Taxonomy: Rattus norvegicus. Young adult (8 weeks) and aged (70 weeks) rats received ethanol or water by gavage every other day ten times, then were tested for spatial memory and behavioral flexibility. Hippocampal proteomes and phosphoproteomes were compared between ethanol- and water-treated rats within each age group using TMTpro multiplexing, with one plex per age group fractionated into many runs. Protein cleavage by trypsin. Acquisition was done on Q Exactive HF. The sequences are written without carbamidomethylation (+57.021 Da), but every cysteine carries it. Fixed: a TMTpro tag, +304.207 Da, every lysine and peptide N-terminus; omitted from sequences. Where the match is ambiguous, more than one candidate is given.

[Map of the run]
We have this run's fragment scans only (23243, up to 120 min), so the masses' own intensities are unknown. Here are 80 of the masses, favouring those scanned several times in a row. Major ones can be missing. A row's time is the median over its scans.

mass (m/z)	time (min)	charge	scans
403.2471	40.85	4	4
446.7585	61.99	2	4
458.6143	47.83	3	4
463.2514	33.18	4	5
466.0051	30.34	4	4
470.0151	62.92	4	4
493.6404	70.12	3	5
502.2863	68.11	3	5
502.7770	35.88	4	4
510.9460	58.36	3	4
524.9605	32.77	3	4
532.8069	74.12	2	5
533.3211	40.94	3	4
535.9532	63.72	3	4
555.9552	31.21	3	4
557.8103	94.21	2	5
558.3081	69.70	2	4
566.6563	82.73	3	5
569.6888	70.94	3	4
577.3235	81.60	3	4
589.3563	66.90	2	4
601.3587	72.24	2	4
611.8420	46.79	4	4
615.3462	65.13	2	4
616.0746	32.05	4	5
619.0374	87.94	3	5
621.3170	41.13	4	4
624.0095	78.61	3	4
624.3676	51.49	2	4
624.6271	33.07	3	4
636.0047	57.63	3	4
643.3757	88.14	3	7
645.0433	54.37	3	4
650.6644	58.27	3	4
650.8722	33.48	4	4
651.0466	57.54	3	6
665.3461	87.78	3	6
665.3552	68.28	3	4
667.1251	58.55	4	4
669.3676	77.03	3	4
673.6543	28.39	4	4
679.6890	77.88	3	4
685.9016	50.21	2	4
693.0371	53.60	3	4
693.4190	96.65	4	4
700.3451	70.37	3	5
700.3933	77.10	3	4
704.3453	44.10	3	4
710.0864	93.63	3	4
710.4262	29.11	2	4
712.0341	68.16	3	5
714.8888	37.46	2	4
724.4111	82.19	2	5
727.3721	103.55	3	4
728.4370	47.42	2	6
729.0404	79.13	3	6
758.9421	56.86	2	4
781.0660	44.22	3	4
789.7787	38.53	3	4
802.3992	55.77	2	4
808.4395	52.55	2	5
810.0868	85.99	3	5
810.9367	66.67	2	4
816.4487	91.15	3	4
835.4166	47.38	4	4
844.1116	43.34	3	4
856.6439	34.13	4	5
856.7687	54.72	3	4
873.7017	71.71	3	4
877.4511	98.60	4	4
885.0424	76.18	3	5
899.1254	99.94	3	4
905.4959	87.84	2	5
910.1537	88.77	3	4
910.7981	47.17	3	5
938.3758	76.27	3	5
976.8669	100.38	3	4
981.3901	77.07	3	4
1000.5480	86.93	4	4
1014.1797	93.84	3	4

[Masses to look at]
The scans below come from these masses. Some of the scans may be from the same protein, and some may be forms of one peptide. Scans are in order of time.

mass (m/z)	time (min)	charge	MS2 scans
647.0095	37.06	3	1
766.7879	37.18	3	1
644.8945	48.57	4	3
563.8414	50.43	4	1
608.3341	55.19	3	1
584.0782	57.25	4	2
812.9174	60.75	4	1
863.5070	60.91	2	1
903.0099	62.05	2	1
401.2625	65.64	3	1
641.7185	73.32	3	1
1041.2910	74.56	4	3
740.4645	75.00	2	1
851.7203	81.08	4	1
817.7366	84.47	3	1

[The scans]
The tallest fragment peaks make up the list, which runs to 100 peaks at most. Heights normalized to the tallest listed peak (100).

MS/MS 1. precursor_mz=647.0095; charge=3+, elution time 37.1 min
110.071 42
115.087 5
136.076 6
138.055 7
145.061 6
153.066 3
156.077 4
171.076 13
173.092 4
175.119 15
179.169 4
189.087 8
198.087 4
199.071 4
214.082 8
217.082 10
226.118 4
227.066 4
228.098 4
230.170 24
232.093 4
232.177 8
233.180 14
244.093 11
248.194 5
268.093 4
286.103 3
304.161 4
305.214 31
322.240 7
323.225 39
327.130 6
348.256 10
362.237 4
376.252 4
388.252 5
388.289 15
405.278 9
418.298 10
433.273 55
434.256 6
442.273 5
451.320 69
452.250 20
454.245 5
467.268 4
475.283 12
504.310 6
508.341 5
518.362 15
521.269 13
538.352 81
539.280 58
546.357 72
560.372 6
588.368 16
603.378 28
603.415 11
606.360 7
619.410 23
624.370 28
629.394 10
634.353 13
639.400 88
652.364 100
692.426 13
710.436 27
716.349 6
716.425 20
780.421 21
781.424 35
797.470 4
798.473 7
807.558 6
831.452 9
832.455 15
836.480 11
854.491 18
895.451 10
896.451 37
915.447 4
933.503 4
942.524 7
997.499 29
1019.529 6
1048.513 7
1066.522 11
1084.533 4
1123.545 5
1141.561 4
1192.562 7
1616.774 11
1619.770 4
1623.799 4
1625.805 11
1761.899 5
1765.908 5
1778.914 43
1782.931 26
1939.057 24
Leading candidate: unassigned
Part of the spectrum fits: M[+15.9949]SLQDTSGSATSK, charge 3, m/z 646.34; its peaks: 451.320 = y1, 538.352 = y2, 539.280 = b2, 639.400 = y3, 652.364 = b3, 710.436 = y4, 780.421 = b4, 797.470 = y5, 854.491 = y6, 895.451 = b5

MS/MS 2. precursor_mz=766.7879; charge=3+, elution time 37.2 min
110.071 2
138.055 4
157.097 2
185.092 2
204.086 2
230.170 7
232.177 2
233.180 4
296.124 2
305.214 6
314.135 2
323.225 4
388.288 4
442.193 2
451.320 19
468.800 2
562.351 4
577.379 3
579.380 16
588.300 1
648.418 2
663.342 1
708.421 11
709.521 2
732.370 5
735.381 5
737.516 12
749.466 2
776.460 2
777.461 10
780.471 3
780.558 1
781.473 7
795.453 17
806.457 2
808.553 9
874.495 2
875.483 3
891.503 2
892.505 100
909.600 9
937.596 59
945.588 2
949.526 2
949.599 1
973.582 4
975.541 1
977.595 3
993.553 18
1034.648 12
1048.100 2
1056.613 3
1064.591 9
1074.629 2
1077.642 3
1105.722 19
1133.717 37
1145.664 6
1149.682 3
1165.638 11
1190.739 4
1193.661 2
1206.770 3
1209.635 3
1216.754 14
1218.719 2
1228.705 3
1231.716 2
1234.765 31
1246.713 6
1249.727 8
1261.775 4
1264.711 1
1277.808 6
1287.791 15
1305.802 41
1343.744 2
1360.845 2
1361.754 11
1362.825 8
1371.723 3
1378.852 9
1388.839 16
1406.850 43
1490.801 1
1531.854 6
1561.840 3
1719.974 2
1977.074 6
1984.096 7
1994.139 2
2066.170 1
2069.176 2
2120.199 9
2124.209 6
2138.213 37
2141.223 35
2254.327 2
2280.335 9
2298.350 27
Leading candidate: KAEPVTATPSEQK
Estimated probability: 99%
From: Alpha/beta-tubulin-N-acetyltransferase 9 (Nat9, F7FH79)
Fragment assignments: 892.505 = y5, 937.596 = b3, 1406.850 = b8, 1305.802 = b7, 1133.717 = b5, 1234.765 = b6, 2298.350 = prec, 1105.722 = a5, 451.320 = y1, 993.553 = y6, 795.453 = y4, 579.380 = y2, 1388.839 = b8-H2O, 1287.791 = b7-H2O, 1216.754 = b6-H2O, 737.516 = b1, 1034.648 = b4, 1165.638 = y8, 708.421 = y3, 1361.754 = y10, 909.600 = a3, 1064.591 = y7, 808.553 = b2, 1378.852 = a8, 1277.808 = a7, 305.214 = whole tag, 562.351 = y2-NH3, 1206.770 = a6, 1149.682 = prec++, 1561.840 = y12, 875.483 = y5-NH3, 185.092 = PS internal, 874.495 = y5-H2O, 442.193 = PSEQ internal, 709.521 = a1, 1719.974 = b11, 1343.744 = y10-H2O, 296.124 = PSE-H2O internal, 314.135 = PSE internal, 157.097 = PS-CO internal, 780.558 = a2, 975.541 = y6-H2O, 1490.801 = y11, 1264.711 = y9

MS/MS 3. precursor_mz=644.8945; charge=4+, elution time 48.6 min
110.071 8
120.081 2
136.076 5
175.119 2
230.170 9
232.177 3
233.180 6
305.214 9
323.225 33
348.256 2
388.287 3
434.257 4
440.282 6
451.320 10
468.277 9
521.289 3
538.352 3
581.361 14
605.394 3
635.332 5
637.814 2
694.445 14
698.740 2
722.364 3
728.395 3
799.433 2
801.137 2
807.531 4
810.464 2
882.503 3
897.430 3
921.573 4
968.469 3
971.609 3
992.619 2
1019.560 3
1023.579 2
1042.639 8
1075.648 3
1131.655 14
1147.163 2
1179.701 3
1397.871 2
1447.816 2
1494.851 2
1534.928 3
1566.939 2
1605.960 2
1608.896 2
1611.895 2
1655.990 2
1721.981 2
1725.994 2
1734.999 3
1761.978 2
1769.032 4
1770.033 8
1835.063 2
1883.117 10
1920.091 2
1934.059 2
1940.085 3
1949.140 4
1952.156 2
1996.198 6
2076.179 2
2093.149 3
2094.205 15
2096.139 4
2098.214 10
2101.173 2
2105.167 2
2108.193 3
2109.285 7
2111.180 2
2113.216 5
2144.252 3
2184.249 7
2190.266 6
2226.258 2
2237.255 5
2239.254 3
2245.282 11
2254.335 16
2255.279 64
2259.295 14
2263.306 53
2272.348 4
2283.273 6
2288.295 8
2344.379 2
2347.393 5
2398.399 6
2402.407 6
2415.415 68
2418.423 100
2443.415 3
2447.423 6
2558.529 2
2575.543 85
Leading candidate: no reliable match

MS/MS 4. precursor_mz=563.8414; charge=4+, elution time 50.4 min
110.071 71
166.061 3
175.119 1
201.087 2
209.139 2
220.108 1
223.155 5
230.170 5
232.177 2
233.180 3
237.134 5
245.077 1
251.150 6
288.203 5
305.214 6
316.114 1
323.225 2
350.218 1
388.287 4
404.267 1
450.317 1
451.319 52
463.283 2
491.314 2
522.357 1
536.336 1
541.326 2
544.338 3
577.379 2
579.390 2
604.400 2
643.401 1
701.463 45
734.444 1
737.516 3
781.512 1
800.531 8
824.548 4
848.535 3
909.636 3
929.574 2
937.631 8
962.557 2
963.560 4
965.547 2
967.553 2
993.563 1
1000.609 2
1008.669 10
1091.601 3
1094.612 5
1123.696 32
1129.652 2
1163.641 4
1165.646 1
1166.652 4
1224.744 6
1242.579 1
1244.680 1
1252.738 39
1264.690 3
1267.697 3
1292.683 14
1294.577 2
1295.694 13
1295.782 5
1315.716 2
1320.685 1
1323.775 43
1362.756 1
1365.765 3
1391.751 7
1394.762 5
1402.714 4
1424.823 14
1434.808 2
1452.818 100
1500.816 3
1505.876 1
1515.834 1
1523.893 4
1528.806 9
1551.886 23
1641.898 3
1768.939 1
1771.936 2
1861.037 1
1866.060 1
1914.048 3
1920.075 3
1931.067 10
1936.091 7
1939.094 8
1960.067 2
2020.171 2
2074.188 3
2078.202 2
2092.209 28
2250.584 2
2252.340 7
Leading candidate: KSLADEAEVHLK
Estimated probability: 99%
From: Growth arrest-specific protein 7 (Gas7, O55148)
Fragment assignments: 1452.818 = b8, 110.071 = imm(H), 451.319 = y1, 701.463 = y3, 1323.775 = b7, 1252.738 = b6, 1123.696 = b5, 1551.886 = b9, 1424.823 = a8, 1008.669 = b4, 800.531 = y4, 937.631 = b3, 2252.340 = prec, 251.150 = HL internal, 1224.744 = a6, 305.214 = whole tag, 1295.782 = a7, 223.155 = HL-CO internal, 237.134 = VH internal, 1523.893 = a9, 824.548 = b2, 737.516 = b1, 909.636 = a3, 1000.609 = y6, 1129.652 = y7, 929.574 = y5, 201.087 = EA internal, 209.139 = VH-CO internal, 1434.808 = b8-H2O, 1315.716 = y9, 404.267 = b2-NH3++, 245.077 = DE internal, 350.218 = VHL internal, 1515.834 = y11, 316.114 = ADE internal, 1244.680 = y8

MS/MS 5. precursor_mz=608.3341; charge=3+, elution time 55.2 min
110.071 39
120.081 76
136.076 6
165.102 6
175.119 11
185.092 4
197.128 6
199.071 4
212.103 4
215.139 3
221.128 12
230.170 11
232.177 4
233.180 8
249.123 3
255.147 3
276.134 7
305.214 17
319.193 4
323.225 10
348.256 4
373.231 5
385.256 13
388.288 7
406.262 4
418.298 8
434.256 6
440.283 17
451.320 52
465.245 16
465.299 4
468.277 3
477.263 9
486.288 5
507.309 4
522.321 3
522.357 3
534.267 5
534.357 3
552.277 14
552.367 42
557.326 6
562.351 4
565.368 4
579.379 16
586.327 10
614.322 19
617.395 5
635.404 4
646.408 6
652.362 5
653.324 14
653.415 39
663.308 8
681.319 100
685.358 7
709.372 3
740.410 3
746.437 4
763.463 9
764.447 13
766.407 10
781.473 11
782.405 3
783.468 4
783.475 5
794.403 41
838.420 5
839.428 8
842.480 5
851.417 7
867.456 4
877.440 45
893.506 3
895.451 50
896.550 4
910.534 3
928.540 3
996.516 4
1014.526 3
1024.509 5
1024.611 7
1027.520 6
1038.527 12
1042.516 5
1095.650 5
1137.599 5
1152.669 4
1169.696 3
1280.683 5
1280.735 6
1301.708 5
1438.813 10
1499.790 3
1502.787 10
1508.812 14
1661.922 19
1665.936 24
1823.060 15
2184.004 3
Leading candidate: CSEITFQTTK
Estimated probability: 99%
From: Diacylglycerol kinase alpha (Dgka, P51556)
Fragment assignments: 681.319 = b3, 120.081 = imm(F), 451.320 = y1, 895.451 = b5, 877.440 = b5-H2O, 552.367 = y2, 794.403 = b4, 653.415 = y3, 305.214 = whole tag, 465.245 = b1, 552.277 = b2, 653.324 = a3, 764.447 = y4-NH3, 221.128 = TF-CO internal, 781.473 = y4, 766.407 = a4, 763.463 = y4-H2O, 663.308 = b3-H2O, 276.134 = FQ internal, 197.128 = IT-H2O internal, 1024.509 = b6-H2O, 1042.516 = b6, 534.267 = b2-H2O, 635.404 = y3-H2O, 867.456 = a5, 928.540 = y5, 249.123 = TF internal, 534.357 = y2-H2O, 1014.526 = a6, 215.139 = IT internal, 910.534 = y5-H2O

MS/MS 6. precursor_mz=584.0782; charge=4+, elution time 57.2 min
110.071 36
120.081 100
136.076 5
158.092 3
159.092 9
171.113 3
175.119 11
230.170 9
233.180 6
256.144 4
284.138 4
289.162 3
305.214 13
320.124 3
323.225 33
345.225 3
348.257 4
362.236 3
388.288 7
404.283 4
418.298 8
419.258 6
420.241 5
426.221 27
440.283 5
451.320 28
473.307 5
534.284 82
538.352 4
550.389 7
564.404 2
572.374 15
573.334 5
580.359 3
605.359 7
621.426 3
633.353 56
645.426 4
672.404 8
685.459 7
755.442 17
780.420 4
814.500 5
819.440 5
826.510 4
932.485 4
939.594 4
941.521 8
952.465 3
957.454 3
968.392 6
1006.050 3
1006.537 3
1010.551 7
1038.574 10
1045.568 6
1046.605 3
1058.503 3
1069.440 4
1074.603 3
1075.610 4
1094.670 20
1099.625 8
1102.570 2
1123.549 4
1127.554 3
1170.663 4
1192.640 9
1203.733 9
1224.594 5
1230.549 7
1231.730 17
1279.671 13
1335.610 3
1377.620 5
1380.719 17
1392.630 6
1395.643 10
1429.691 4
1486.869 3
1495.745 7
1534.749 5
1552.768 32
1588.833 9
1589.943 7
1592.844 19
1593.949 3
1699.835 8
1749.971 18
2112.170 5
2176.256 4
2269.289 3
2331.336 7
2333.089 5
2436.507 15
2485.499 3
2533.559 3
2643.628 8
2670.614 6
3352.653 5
Leading candidate: LKEDHPWM[+15.9949]VVEGIR
Estimated probability: 90%
From: Fibronectin type III and SPRY domain-containing protein 1 (Fsd1, A0A9K3Y875)
Fragment assignments: 110.071 = imm(H), 1094.670 = b4, 1231.730 = b5, 755.442 = y7-CH4SO, 305.214 = whole tag, 175.119 = y1, 1038.574 = y9-CH4SO, 159.092 = imm(W), 1203.733 = a5, 672.404 = y6, 418.298 = b1, 941.521 = y8-CH4SO, 819.440 = y7, 573.334 = y5, 345.225 = y3, 158.092 = y1-NH3, 1102.570 = y9

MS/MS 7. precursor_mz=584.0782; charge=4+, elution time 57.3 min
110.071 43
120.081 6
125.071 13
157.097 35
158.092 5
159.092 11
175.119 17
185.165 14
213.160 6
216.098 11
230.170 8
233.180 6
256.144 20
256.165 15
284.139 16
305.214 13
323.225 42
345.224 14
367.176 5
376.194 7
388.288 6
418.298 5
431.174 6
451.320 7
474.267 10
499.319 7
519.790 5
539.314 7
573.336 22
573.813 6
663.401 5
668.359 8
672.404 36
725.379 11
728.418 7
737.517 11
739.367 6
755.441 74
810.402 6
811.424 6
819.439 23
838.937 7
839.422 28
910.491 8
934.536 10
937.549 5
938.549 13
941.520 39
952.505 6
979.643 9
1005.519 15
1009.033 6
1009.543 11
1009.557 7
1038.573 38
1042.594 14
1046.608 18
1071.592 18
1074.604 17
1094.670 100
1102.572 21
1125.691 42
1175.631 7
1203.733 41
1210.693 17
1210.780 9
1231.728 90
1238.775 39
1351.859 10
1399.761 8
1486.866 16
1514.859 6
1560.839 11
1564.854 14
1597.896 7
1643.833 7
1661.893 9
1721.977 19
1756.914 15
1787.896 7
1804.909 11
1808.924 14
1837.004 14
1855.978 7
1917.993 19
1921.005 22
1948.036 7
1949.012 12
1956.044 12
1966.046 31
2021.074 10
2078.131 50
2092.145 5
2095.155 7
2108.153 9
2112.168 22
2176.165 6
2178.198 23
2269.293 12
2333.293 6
The same precursor as scan 6 and at about the same time. Shared peaks include that scan's b4, b5, y1, y3, y5, y6, y7 and y9.
Leading candidate: LKEDHPWM[+15.9949]VVEGIR
Estimated probability: 99%
From: Fibronectin type III and SPRY domain-containing protein 1 (Fsd1, A0A9K3Y875)
Fragment assignments: 1094.670 = b4, 1231.728 = b5, 755.441 = y7-CH4SO, 110.071 = imm(H), 1203.733 = a5, 941.520 = y8-CH4SO, 1038.573 = y9-CH4SO, 672.404 = y6, 819.439 = y7, 573.336 = y5, 1102.572 = y9, 175.119 = y1, 1486.866 = a7, 1005.519 = y8, 345.224 = y3, 305.214 = whole tag, 159.092 = imm(W), 474.267 = y4, 1661.893 = b8, 979.643 = b3, 1175.631 = y10-CH4SO, 1597.896 = b8-CH4SO, 2333.293 = prec, 431.174 = PWM[+15.9949] internal, 1514.859 = b7, 418.298 = b1, 158.092 = y1-NH3

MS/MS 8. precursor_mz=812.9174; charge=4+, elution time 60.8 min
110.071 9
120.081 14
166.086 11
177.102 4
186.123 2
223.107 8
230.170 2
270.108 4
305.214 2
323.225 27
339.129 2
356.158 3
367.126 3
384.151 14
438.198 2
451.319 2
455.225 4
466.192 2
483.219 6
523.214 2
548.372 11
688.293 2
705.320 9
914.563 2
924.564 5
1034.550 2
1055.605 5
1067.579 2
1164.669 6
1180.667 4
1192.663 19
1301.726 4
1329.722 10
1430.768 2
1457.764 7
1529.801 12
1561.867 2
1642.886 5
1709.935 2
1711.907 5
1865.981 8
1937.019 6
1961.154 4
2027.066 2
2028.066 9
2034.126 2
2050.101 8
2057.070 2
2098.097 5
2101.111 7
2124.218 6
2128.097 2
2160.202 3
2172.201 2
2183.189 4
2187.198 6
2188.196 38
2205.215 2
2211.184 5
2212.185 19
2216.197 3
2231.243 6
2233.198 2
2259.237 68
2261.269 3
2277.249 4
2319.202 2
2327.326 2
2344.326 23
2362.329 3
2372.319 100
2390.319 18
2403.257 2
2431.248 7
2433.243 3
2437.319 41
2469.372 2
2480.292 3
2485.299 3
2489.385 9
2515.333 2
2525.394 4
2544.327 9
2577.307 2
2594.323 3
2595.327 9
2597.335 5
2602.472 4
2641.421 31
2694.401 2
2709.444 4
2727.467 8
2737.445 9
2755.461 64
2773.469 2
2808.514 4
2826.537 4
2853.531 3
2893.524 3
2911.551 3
Leading candidate: unidentified

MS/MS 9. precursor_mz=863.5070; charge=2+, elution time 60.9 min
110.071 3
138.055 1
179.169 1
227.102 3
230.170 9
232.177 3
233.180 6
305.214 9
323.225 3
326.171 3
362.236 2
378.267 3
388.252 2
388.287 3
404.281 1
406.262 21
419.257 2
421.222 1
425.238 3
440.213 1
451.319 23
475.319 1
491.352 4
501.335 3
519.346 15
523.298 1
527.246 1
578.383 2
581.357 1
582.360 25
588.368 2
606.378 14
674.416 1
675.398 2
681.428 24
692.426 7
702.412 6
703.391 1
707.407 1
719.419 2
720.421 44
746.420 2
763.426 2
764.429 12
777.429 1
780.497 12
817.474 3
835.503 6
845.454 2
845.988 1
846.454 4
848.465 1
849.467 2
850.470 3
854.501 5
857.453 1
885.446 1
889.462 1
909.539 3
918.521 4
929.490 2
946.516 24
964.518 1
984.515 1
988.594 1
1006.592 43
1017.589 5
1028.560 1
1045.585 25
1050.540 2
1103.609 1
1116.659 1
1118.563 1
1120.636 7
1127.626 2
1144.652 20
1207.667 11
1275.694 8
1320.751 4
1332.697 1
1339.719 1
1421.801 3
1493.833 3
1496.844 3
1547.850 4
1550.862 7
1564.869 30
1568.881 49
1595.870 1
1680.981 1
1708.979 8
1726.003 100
Leading candidate: TISNPEVVMK
Estimated probability: 99%
From: Afadin (Afdn, O35889)
Fragment assignments: 1726.003 = prec, 720.421 = b4, 1006.592 = y6, 1045.585 = b7, 582.360 = y2, 681.428 = y3, 946.516 = b6, 451.319 = y1, 406.262 = b1, 1144.652 = b8, 519.346 = b2, 606.378 = b3, 780.497 = y4, 1207.667 = y8, 305.214 = whole tag, 1275.694 = b9, 692.426 = a4, 1120.636 = y7, 702.412 = b4-H2O, 1017.589 = a7, 854.501 = prec-H2O++, 1320.751 = y9, 918.521 = a6, 491.352 = a2, 326.171 = PEV internal, 909.539 = y5, 378.267 = a1, 817.474 = b5, 501.335 = b2-H2O, 425.238 = PEVV internal, 227.102 = PE internal, 929.490 = b6-NH3, 588.368 = b3-H2O, 578.383 = a3, 1127.626 = b8-NH3, 1028.560 = b7-NH3, 1103.609 = y7-NH3, 703.391 = b4-NH3, 1116.659 = a8, 440.213 = NPEV internal

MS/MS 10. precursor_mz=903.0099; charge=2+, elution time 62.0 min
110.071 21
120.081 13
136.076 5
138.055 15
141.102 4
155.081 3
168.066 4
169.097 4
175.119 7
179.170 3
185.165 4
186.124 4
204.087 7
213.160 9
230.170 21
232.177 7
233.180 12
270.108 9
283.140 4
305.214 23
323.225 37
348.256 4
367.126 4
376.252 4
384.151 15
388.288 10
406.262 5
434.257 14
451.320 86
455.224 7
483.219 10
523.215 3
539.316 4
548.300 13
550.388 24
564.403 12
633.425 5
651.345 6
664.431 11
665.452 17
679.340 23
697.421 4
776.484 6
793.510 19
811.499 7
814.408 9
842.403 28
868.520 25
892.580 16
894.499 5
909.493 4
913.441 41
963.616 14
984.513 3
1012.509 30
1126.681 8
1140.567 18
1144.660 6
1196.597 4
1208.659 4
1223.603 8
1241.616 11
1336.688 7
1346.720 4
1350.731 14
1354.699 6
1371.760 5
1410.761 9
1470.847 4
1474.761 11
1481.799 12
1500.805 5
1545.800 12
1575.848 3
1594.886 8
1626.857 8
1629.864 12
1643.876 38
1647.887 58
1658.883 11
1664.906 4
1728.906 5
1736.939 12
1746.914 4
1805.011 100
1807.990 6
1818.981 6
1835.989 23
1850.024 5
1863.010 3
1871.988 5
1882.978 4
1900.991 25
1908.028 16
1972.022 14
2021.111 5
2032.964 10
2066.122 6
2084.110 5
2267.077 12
Leading candidate: ENMYAVQTLK
Estimated probability: 99%
From: Epsin-1 (Epn1, O88339)
Fragment assignments: 1805.011 = prec, 451.320 = y1, 913.441 = b5, 1012.509 = b6, 842.403 = b4, 305.214 = whole tag, 679.340 = b3, 793.510 = y4, 1140.567 = b7, 665.452 = y3, 892.580 = y5, 434.257 = b1, 963.616 = y6, 548.300 = b2, 564.403 = y2, 1241.616 = b8, 814.408 = a4, 1126.681 = y7, 1223.603 = b8-H2O, 1336.688 = b9-H2O, 776.484 = y4-NH3, 651.345 = a3, 1354.699 = b9, 894.499 = prec-NH3++, 136.076 = imm(Y), 1371.760 = y9, 406.262 = a1, 984.513 = a6

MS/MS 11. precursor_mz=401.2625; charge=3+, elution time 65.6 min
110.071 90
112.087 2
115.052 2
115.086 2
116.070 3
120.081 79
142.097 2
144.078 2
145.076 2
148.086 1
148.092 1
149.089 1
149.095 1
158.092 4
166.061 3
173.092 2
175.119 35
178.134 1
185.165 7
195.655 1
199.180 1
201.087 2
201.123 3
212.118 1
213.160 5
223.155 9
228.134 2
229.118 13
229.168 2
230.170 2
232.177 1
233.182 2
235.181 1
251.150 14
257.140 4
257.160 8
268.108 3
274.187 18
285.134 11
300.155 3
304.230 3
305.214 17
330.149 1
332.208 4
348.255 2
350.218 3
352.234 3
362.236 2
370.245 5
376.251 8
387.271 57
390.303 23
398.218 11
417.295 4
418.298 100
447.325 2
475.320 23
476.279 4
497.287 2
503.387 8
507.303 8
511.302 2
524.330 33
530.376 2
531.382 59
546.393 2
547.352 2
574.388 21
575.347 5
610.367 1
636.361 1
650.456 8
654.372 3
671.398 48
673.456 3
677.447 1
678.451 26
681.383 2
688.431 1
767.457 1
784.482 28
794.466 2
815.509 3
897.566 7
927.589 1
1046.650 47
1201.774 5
Leading candidate: LIFHLVR
Estimated probability: 99%
From: Unconventional myosin-IXa (Myo9a, Q9Z1N3)
Fragment assignments: 418.298 = b1, 110.071 = imm(H), 120.081 = imm(F), 531.382 = b2, 387.271 = y3, 671.398 = y5, 175.119 = y1, 524.330 = y4, 784.482 = y6, 678.451 = b3, 390.303 = a1, 274.187 = y2, 305.214 = whole tag, 251.150 = HL internal, 398.218 = IFH internal, 285.134 = FH internal, 223.155 = HL-CO internal, 503.387 = a2, 650.456 = a3, 257.160 = y2-NH3, 507.303 = y4-NH3, 185.165 = LV-CO internal, 370.245 = y3-NH3, 1201.774 = prec, 213.160 = LV internal, 158.092 = y1-NH3, 257.140 = FH-CO internal, 654.372 = y5-NH3, 815.509 = b4, 350.218 = HLV internal, 511.302 = IFHL internal, 112.087 = imm(R-NH3), 497.287 = FHLV internal, 767.457 = y6-NH3

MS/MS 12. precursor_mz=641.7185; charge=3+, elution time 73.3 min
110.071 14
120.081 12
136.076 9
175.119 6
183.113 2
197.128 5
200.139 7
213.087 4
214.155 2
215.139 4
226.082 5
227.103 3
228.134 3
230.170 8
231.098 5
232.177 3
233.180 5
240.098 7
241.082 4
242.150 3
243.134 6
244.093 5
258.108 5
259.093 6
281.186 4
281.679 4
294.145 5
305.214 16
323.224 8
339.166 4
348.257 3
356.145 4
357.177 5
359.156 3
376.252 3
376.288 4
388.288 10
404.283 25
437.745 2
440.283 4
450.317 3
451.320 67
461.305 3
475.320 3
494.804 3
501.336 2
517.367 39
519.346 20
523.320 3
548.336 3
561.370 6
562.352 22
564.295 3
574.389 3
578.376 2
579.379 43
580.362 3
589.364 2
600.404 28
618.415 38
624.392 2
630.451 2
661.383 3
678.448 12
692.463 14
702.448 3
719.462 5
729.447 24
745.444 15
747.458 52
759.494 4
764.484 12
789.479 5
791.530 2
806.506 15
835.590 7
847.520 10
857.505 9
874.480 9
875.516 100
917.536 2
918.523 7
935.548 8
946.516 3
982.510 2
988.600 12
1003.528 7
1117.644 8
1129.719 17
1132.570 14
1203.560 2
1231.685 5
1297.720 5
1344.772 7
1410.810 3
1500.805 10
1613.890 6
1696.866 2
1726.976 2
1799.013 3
Leading candidate: VLTEQIENLQK
Estimated probability: 99%
From: Unconventional myosin-IXa (Myo9a, Q9Z1N3)
Fragment assignments: 875.516 = b5, 451.320 = y1, 747.458 = b4, 579.379 = y2, 517.367 = b2, 618.415 = b3, 600.404 = b3-H2O, 404.283 = b1, 729.447 = b4-H2O, 562.352 = y2-NH3, 305.214 = whole tag, 806.506 = y4, 692.463 = y3, 988.600 = b6, 847.520 = a5, 857.505 = b5-H2O, 1117.644 = b7, 935.548 = y5, 240.098 = EQ-H2O internal, 1344.772 = b9, 918.523 = y5-NH3, 200.139 = NL-CO internal, 561.370 = y2-H2O, 243.134 = IE internal, 197.128 = LT-H2O internal, 357.177 = IEN internal, 244.093 = EN internal, 789.479 = y4-NH3, 231.098 = TE internal, 226.082 = EN-H2O internal, 719.462 = a4, 258.108 = EQ internal, 1231.685 = b8, 376.288 = a1, 213.087 = TE-H2O internal, 281.679 = y2-NH3++, 339.166 = IEN-H2O internal, 215.139 = LT internal, 359.156 = TEQ internal, 228.134 = NL internal, 242.150 = QI internal, 214.155 = QI-CO internal, 917.536 = y5-H2O
Probable second peptide in the scan: LTPEEEEILNK, charge 3, m/z 641.70; its peaks: 519.346 = b2, 678.448 = y3, 745.444 = b4, 791.530 = y4, 874.480 = b5, 1003.528 = b6, 1132.570 = b7

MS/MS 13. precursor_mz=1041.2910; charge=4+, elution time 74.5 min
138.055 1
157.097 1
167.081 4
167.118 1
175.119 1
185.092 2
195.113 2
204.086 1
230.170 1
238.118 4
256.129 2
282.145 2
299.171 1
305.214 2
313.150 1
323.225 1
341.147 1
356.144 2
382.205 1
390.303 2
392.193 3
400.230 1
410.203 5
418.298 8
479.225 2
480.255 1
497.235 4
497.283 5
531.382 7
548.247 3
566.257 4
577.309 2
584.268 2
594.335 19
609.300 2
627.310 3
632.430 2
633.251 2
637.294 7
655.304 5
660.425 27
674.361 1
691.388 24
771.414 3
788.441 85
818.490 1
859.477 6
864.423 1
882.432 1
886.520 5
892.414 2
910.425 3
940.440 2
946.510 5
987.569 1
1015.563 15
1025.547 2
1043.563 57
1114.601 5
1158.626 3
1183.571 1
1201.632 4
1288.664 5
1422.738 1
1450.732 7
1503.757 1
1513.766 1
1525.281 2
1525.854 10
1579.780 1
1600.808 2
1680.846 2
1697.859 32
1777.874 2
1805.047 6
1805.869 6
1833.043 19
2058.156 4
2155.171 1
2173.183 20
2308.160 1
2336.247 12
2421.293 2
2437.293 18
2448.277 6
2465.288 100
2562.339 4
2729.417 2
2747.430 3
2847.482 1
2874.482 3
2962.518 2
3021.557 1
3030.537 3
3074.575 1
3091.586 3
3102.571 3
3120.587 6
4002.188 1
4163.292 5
Leading candidate: LLEPEEPGLSRPPLPQDYEPPSQSSAPSAPPPPPQR
Estimated probability: 99%
From: Afadin (Afdn, O35889)
Fragment assignments: 2465.288 = b19, 788.441 = y7, 1043.563 = y10, 1697.859 = y17, 660.425 = b3, 691.388 = y6, 2173.183 = b17, 1833.043 = b14, 594.335 = y5, 2437.293 = a19, 1015.563 = b6, 2336.247 = b18, 1525.854 = b11, 418.298 = b1, 531.382 = b2, 1805.047 = a14, 2448.277 = b19-NH3, 859.477 = y8, 1114.601 = y11, 1288.664 = y13, 410.203 = PPSQ internal, 946.510 = y9, 886.520 = b5, 497.283 = y4, 1201.632 = y12, 238.118 = SAP-H2O internal, 2562.339 = b20, 497.235 = PPSQS internal, 167.081 = PS-H2O internal, 2058.156 = b16, 3102.571 = b26-NH3, 3030.537 = b25-H2O, 771.414 = y7-NH3, 2874.482 = b23, 577.309 = y5-NH3, 2729.417 = b22-NH3, 1680.846 = y17-NH3, 1600.808 = y16, 256.129 = SAP internal, 282.145 = PPS internal, 195.113 = PP internal, 185.092 = PS internal, 632.430 = a3, 390.303 = a1, 584.268 = PPSQSS internal, 1025.547 = y10-H2O, 356.144 = EPE internal, 633.251 = PQDYE internal, 305.214 = whole tag, 674.361 = y6-NH3, 2155.171 = b17-H2O, 1503.757 = y15, 987.569 = a6, 167.118 = PP-CO internal, 400.230 = y3, 157.097 = PS-CO internal, 341.147 = PQD internal, 175.119 = y1, 313.150 = PSQ internal, 480.255 = y4-NH3

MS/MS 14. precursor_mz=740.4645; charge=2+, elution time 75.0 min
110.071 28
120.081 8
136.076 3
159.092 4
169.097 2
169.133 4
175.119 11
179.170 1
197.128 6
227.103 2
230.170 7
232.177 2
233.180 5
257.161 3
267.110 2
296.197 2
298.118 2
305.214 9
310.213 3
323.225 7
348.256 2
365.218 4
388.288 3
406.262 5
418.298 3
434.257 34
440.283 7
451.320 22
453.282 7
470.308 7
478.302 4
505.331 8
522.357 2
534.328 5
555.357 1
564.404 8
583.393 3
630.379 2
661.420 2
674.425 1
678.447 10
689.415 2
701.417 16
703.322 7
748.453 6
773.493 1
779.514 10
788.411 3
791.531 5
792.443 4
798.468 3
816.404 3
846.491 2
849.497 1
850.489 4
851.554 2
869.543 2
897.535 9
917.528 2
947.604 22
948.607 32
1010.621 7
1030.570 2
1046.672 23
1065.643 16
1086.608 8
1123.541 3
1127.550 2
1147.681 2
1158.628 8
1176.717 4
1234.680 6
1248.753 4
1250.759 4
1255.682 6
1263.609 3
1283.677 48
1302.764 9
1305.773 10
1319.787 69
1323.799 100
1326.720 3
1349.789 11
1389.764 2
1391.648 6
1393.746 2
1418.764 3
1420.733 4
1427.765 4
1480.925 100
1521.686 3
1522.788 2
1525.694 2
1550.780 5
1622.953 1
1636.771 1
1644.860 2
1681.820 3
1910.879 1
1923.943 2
Leading candidate: EVPAPVLPVVR
Estimated probability: 99%
From: Ubiquitin carboxyl-terminal hydrolase 39 (Usp39, A6IAA2)
Fragment assignments: 434.257 = b1, 1046.672 = y10, 947.604 = y9, 701.417 = b4, 175.119 = y1, 779.514 = y7, 897.535 = b6, 305.214 = whole tag, 505.331 = a2, 453.282 = y4-NH3, 470.308 = y4, 1010.621 = b7, 406.262 = a1, 583.393 = y5, 257.161 = y2-NH3, 798.468 = b5, 630.379 = b3, 869.543 = a6

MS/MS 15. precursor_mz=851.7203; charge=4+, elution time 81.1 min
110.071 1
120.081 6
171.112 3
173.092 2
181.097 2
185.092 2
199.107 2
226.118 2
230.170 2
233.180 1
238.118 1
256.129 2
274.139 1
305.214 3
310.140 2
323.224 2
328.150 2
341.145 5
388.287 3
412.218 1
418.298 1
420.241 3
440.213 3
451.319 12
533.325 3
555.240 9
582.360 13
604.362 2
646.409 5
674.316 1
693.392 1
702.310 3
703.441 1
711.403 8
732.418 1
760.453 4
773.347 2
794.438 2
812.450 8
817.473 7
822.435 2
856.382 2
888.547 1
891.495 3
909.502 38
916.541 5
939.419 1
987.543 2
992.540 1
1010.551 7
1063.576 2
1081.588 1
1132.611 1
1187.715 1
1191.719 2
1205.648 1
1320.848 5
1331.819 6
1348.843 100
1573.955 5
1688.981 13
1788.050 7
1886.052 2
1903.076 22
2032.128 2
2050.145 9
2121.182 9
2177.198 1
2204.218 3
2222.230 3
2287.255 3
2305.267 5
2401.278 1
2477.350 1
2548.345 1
Leading candidate: DLLNGVKPQDVDFATTATPTEMK
Estimated probability: 99%
From: CCA tRNA nucleotidyltransferase 1, mitochondrial (Trnt1, Q4VBH2)
Fragment assignments: 1348.843 = b7, 909.502 = y5, 1903.076 = b12, 582.360 = y2, 1688.981 = b10, 451.319 = y1, 2121.182 = b14, 555.240 = PQDVD internal, 2050.145 = b13, 711.403 = y3, 812.450 = y4, 1010.551 = y6, 1788.050 = b11, 817.473 = b5, 1331.819 = b7-NH3, 120.081 = imm(F), 916.541 = b6, 1573.955 = b9, 646.409 = b3, 341.145 = PQD internal, 2305.267 = b16-H2O, 1320.848 = a7, 760.453 = b4, 2204.218 = b15-H2O, 420.241 = b1, 533.325 = b2, 440.213 = PQDV internal, 305.214 = whole tag, 2222.230 = b15, 171.112 = TP-CO internal, 891.495 = y5-H2O, 702.310 = PQDVDF internal, 199.107 = TP internal, 1063.576 = y7-H2O, 1886.052 = b12-NH3, 173.092 = AT internal, 310.140 = PTE-H2O internal, 226.118 = PQ internal, 328.150 = PTE internal, 181.097 = TP-H2O internal, 2032.128 = b13-H2O, 794.438 = y4-H2O, 256.129 = ATT-H2O internal, 693.392 = y3-H2O, 1081.588 = y7, 992.540 = y6-H2O, 888.547 = a6, 703.441 = NGVK internal, 274.139 = ATT internal, 2477.350 = b18-H2O

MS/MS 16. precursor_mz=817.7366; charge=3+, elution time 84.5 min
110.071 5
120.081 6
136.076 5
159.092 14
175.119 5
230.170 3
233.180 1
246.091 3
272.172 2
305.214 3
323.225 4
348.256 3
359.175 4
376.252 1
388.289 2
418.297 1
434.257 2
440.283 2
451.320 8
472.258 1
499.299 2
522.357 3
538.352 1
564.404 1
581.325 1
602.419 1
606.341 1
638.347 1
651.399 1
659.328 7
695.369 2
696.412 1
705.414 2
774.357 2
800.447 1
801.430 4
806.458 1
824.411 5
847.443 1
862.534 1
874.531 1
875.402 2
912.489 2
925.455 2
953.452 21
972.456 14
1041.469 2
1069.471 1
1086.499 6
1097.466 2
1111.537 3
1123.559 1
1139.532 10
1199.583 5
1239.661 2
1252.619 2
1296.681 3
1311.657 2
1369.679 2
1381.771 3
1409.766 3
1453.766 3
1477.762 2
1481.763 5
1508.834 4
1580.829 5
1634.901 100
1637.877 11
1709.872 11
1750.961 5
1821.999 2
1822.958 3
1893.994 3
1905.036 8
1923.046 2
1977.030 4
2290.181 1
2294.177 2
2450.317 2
Leading candidate: EFGGEEWILNPTDCPVQR
Estimated probability: 99%
From: Unconventional myosin-IXa (Myo9a, Q9Z1N3)
Fragment assignments: 953.452 = b6, 159.092 = imm(W), 972.456 = y8, 1139.532 = b7, 659.328 = y5, 1086.499 = y9, 120.081 = imm(F), 175.119 = y1, 824.411 = b5, 1199.583 = y10, 305.214 = whole tag, 1111.537 = a7, 925.455 = a6, 499.299 = y4, 1252.619 = b8, 875.402 = y7, 774.357 = y6, 695.369 = b4, 434.257 = b1, 638.347 = b3, 1069.471 = y9-NH3, 581.325 = b2

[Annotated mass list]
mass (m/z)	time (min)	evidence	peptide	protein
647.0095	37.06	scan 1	unknown	-
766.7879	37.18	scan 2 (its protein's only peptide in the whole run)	KAEPVTATPSEQK	Nat9 (rests on one peptide)
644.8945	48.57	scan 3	unknown	-
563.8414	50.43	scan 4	KSLADEAEVHLK	Gas7
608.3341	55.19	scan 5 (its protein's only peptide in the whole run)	CSEITFQTTK	Dgka (rests on one peptide)
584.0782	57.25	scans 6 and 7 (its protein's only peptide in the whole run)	LKEDHPWM[+15.9949]VVEGIR	Fsd1 (rests on one peptide)
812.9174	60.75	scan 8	unknown	-
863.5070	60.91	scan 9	TISNPEVVMK	Afdn
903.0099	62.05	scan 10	ENMYAVQTLK	Epn1
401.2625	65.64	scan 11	LIFHLVR	Myo9a
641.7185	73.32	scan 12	VLTEQIENLQK	Myo9a
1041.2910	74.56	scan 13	LLEPEEPGLSRPPLPQDYEPPSQSSAPSAPPPPPQR	Afdn
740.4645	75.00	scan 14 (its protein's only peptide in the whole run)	EVPAPVLPVVR	Usp39 (rests on one peptide)
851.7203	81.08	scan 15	DLLNGVKPQDVDFATTATPTEMK	Trnt1
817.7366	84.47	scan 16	EFGGEEWILNPTDCPVQR	Myo9a

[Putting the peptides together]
- Scans 9 and 13: 2 peptides of Afadin (Afdn, O35889). These scans cover residues 214-223 and 1680-1715 of its 1829 residues.
- Scans 11, 12 and 16: 3 peptides of Unconventional myosin-IXa (Myo9a, Q9Z1N3). These scans cover residues 68-85, 2256-2262 and 2421-2431 of its 2626 residues.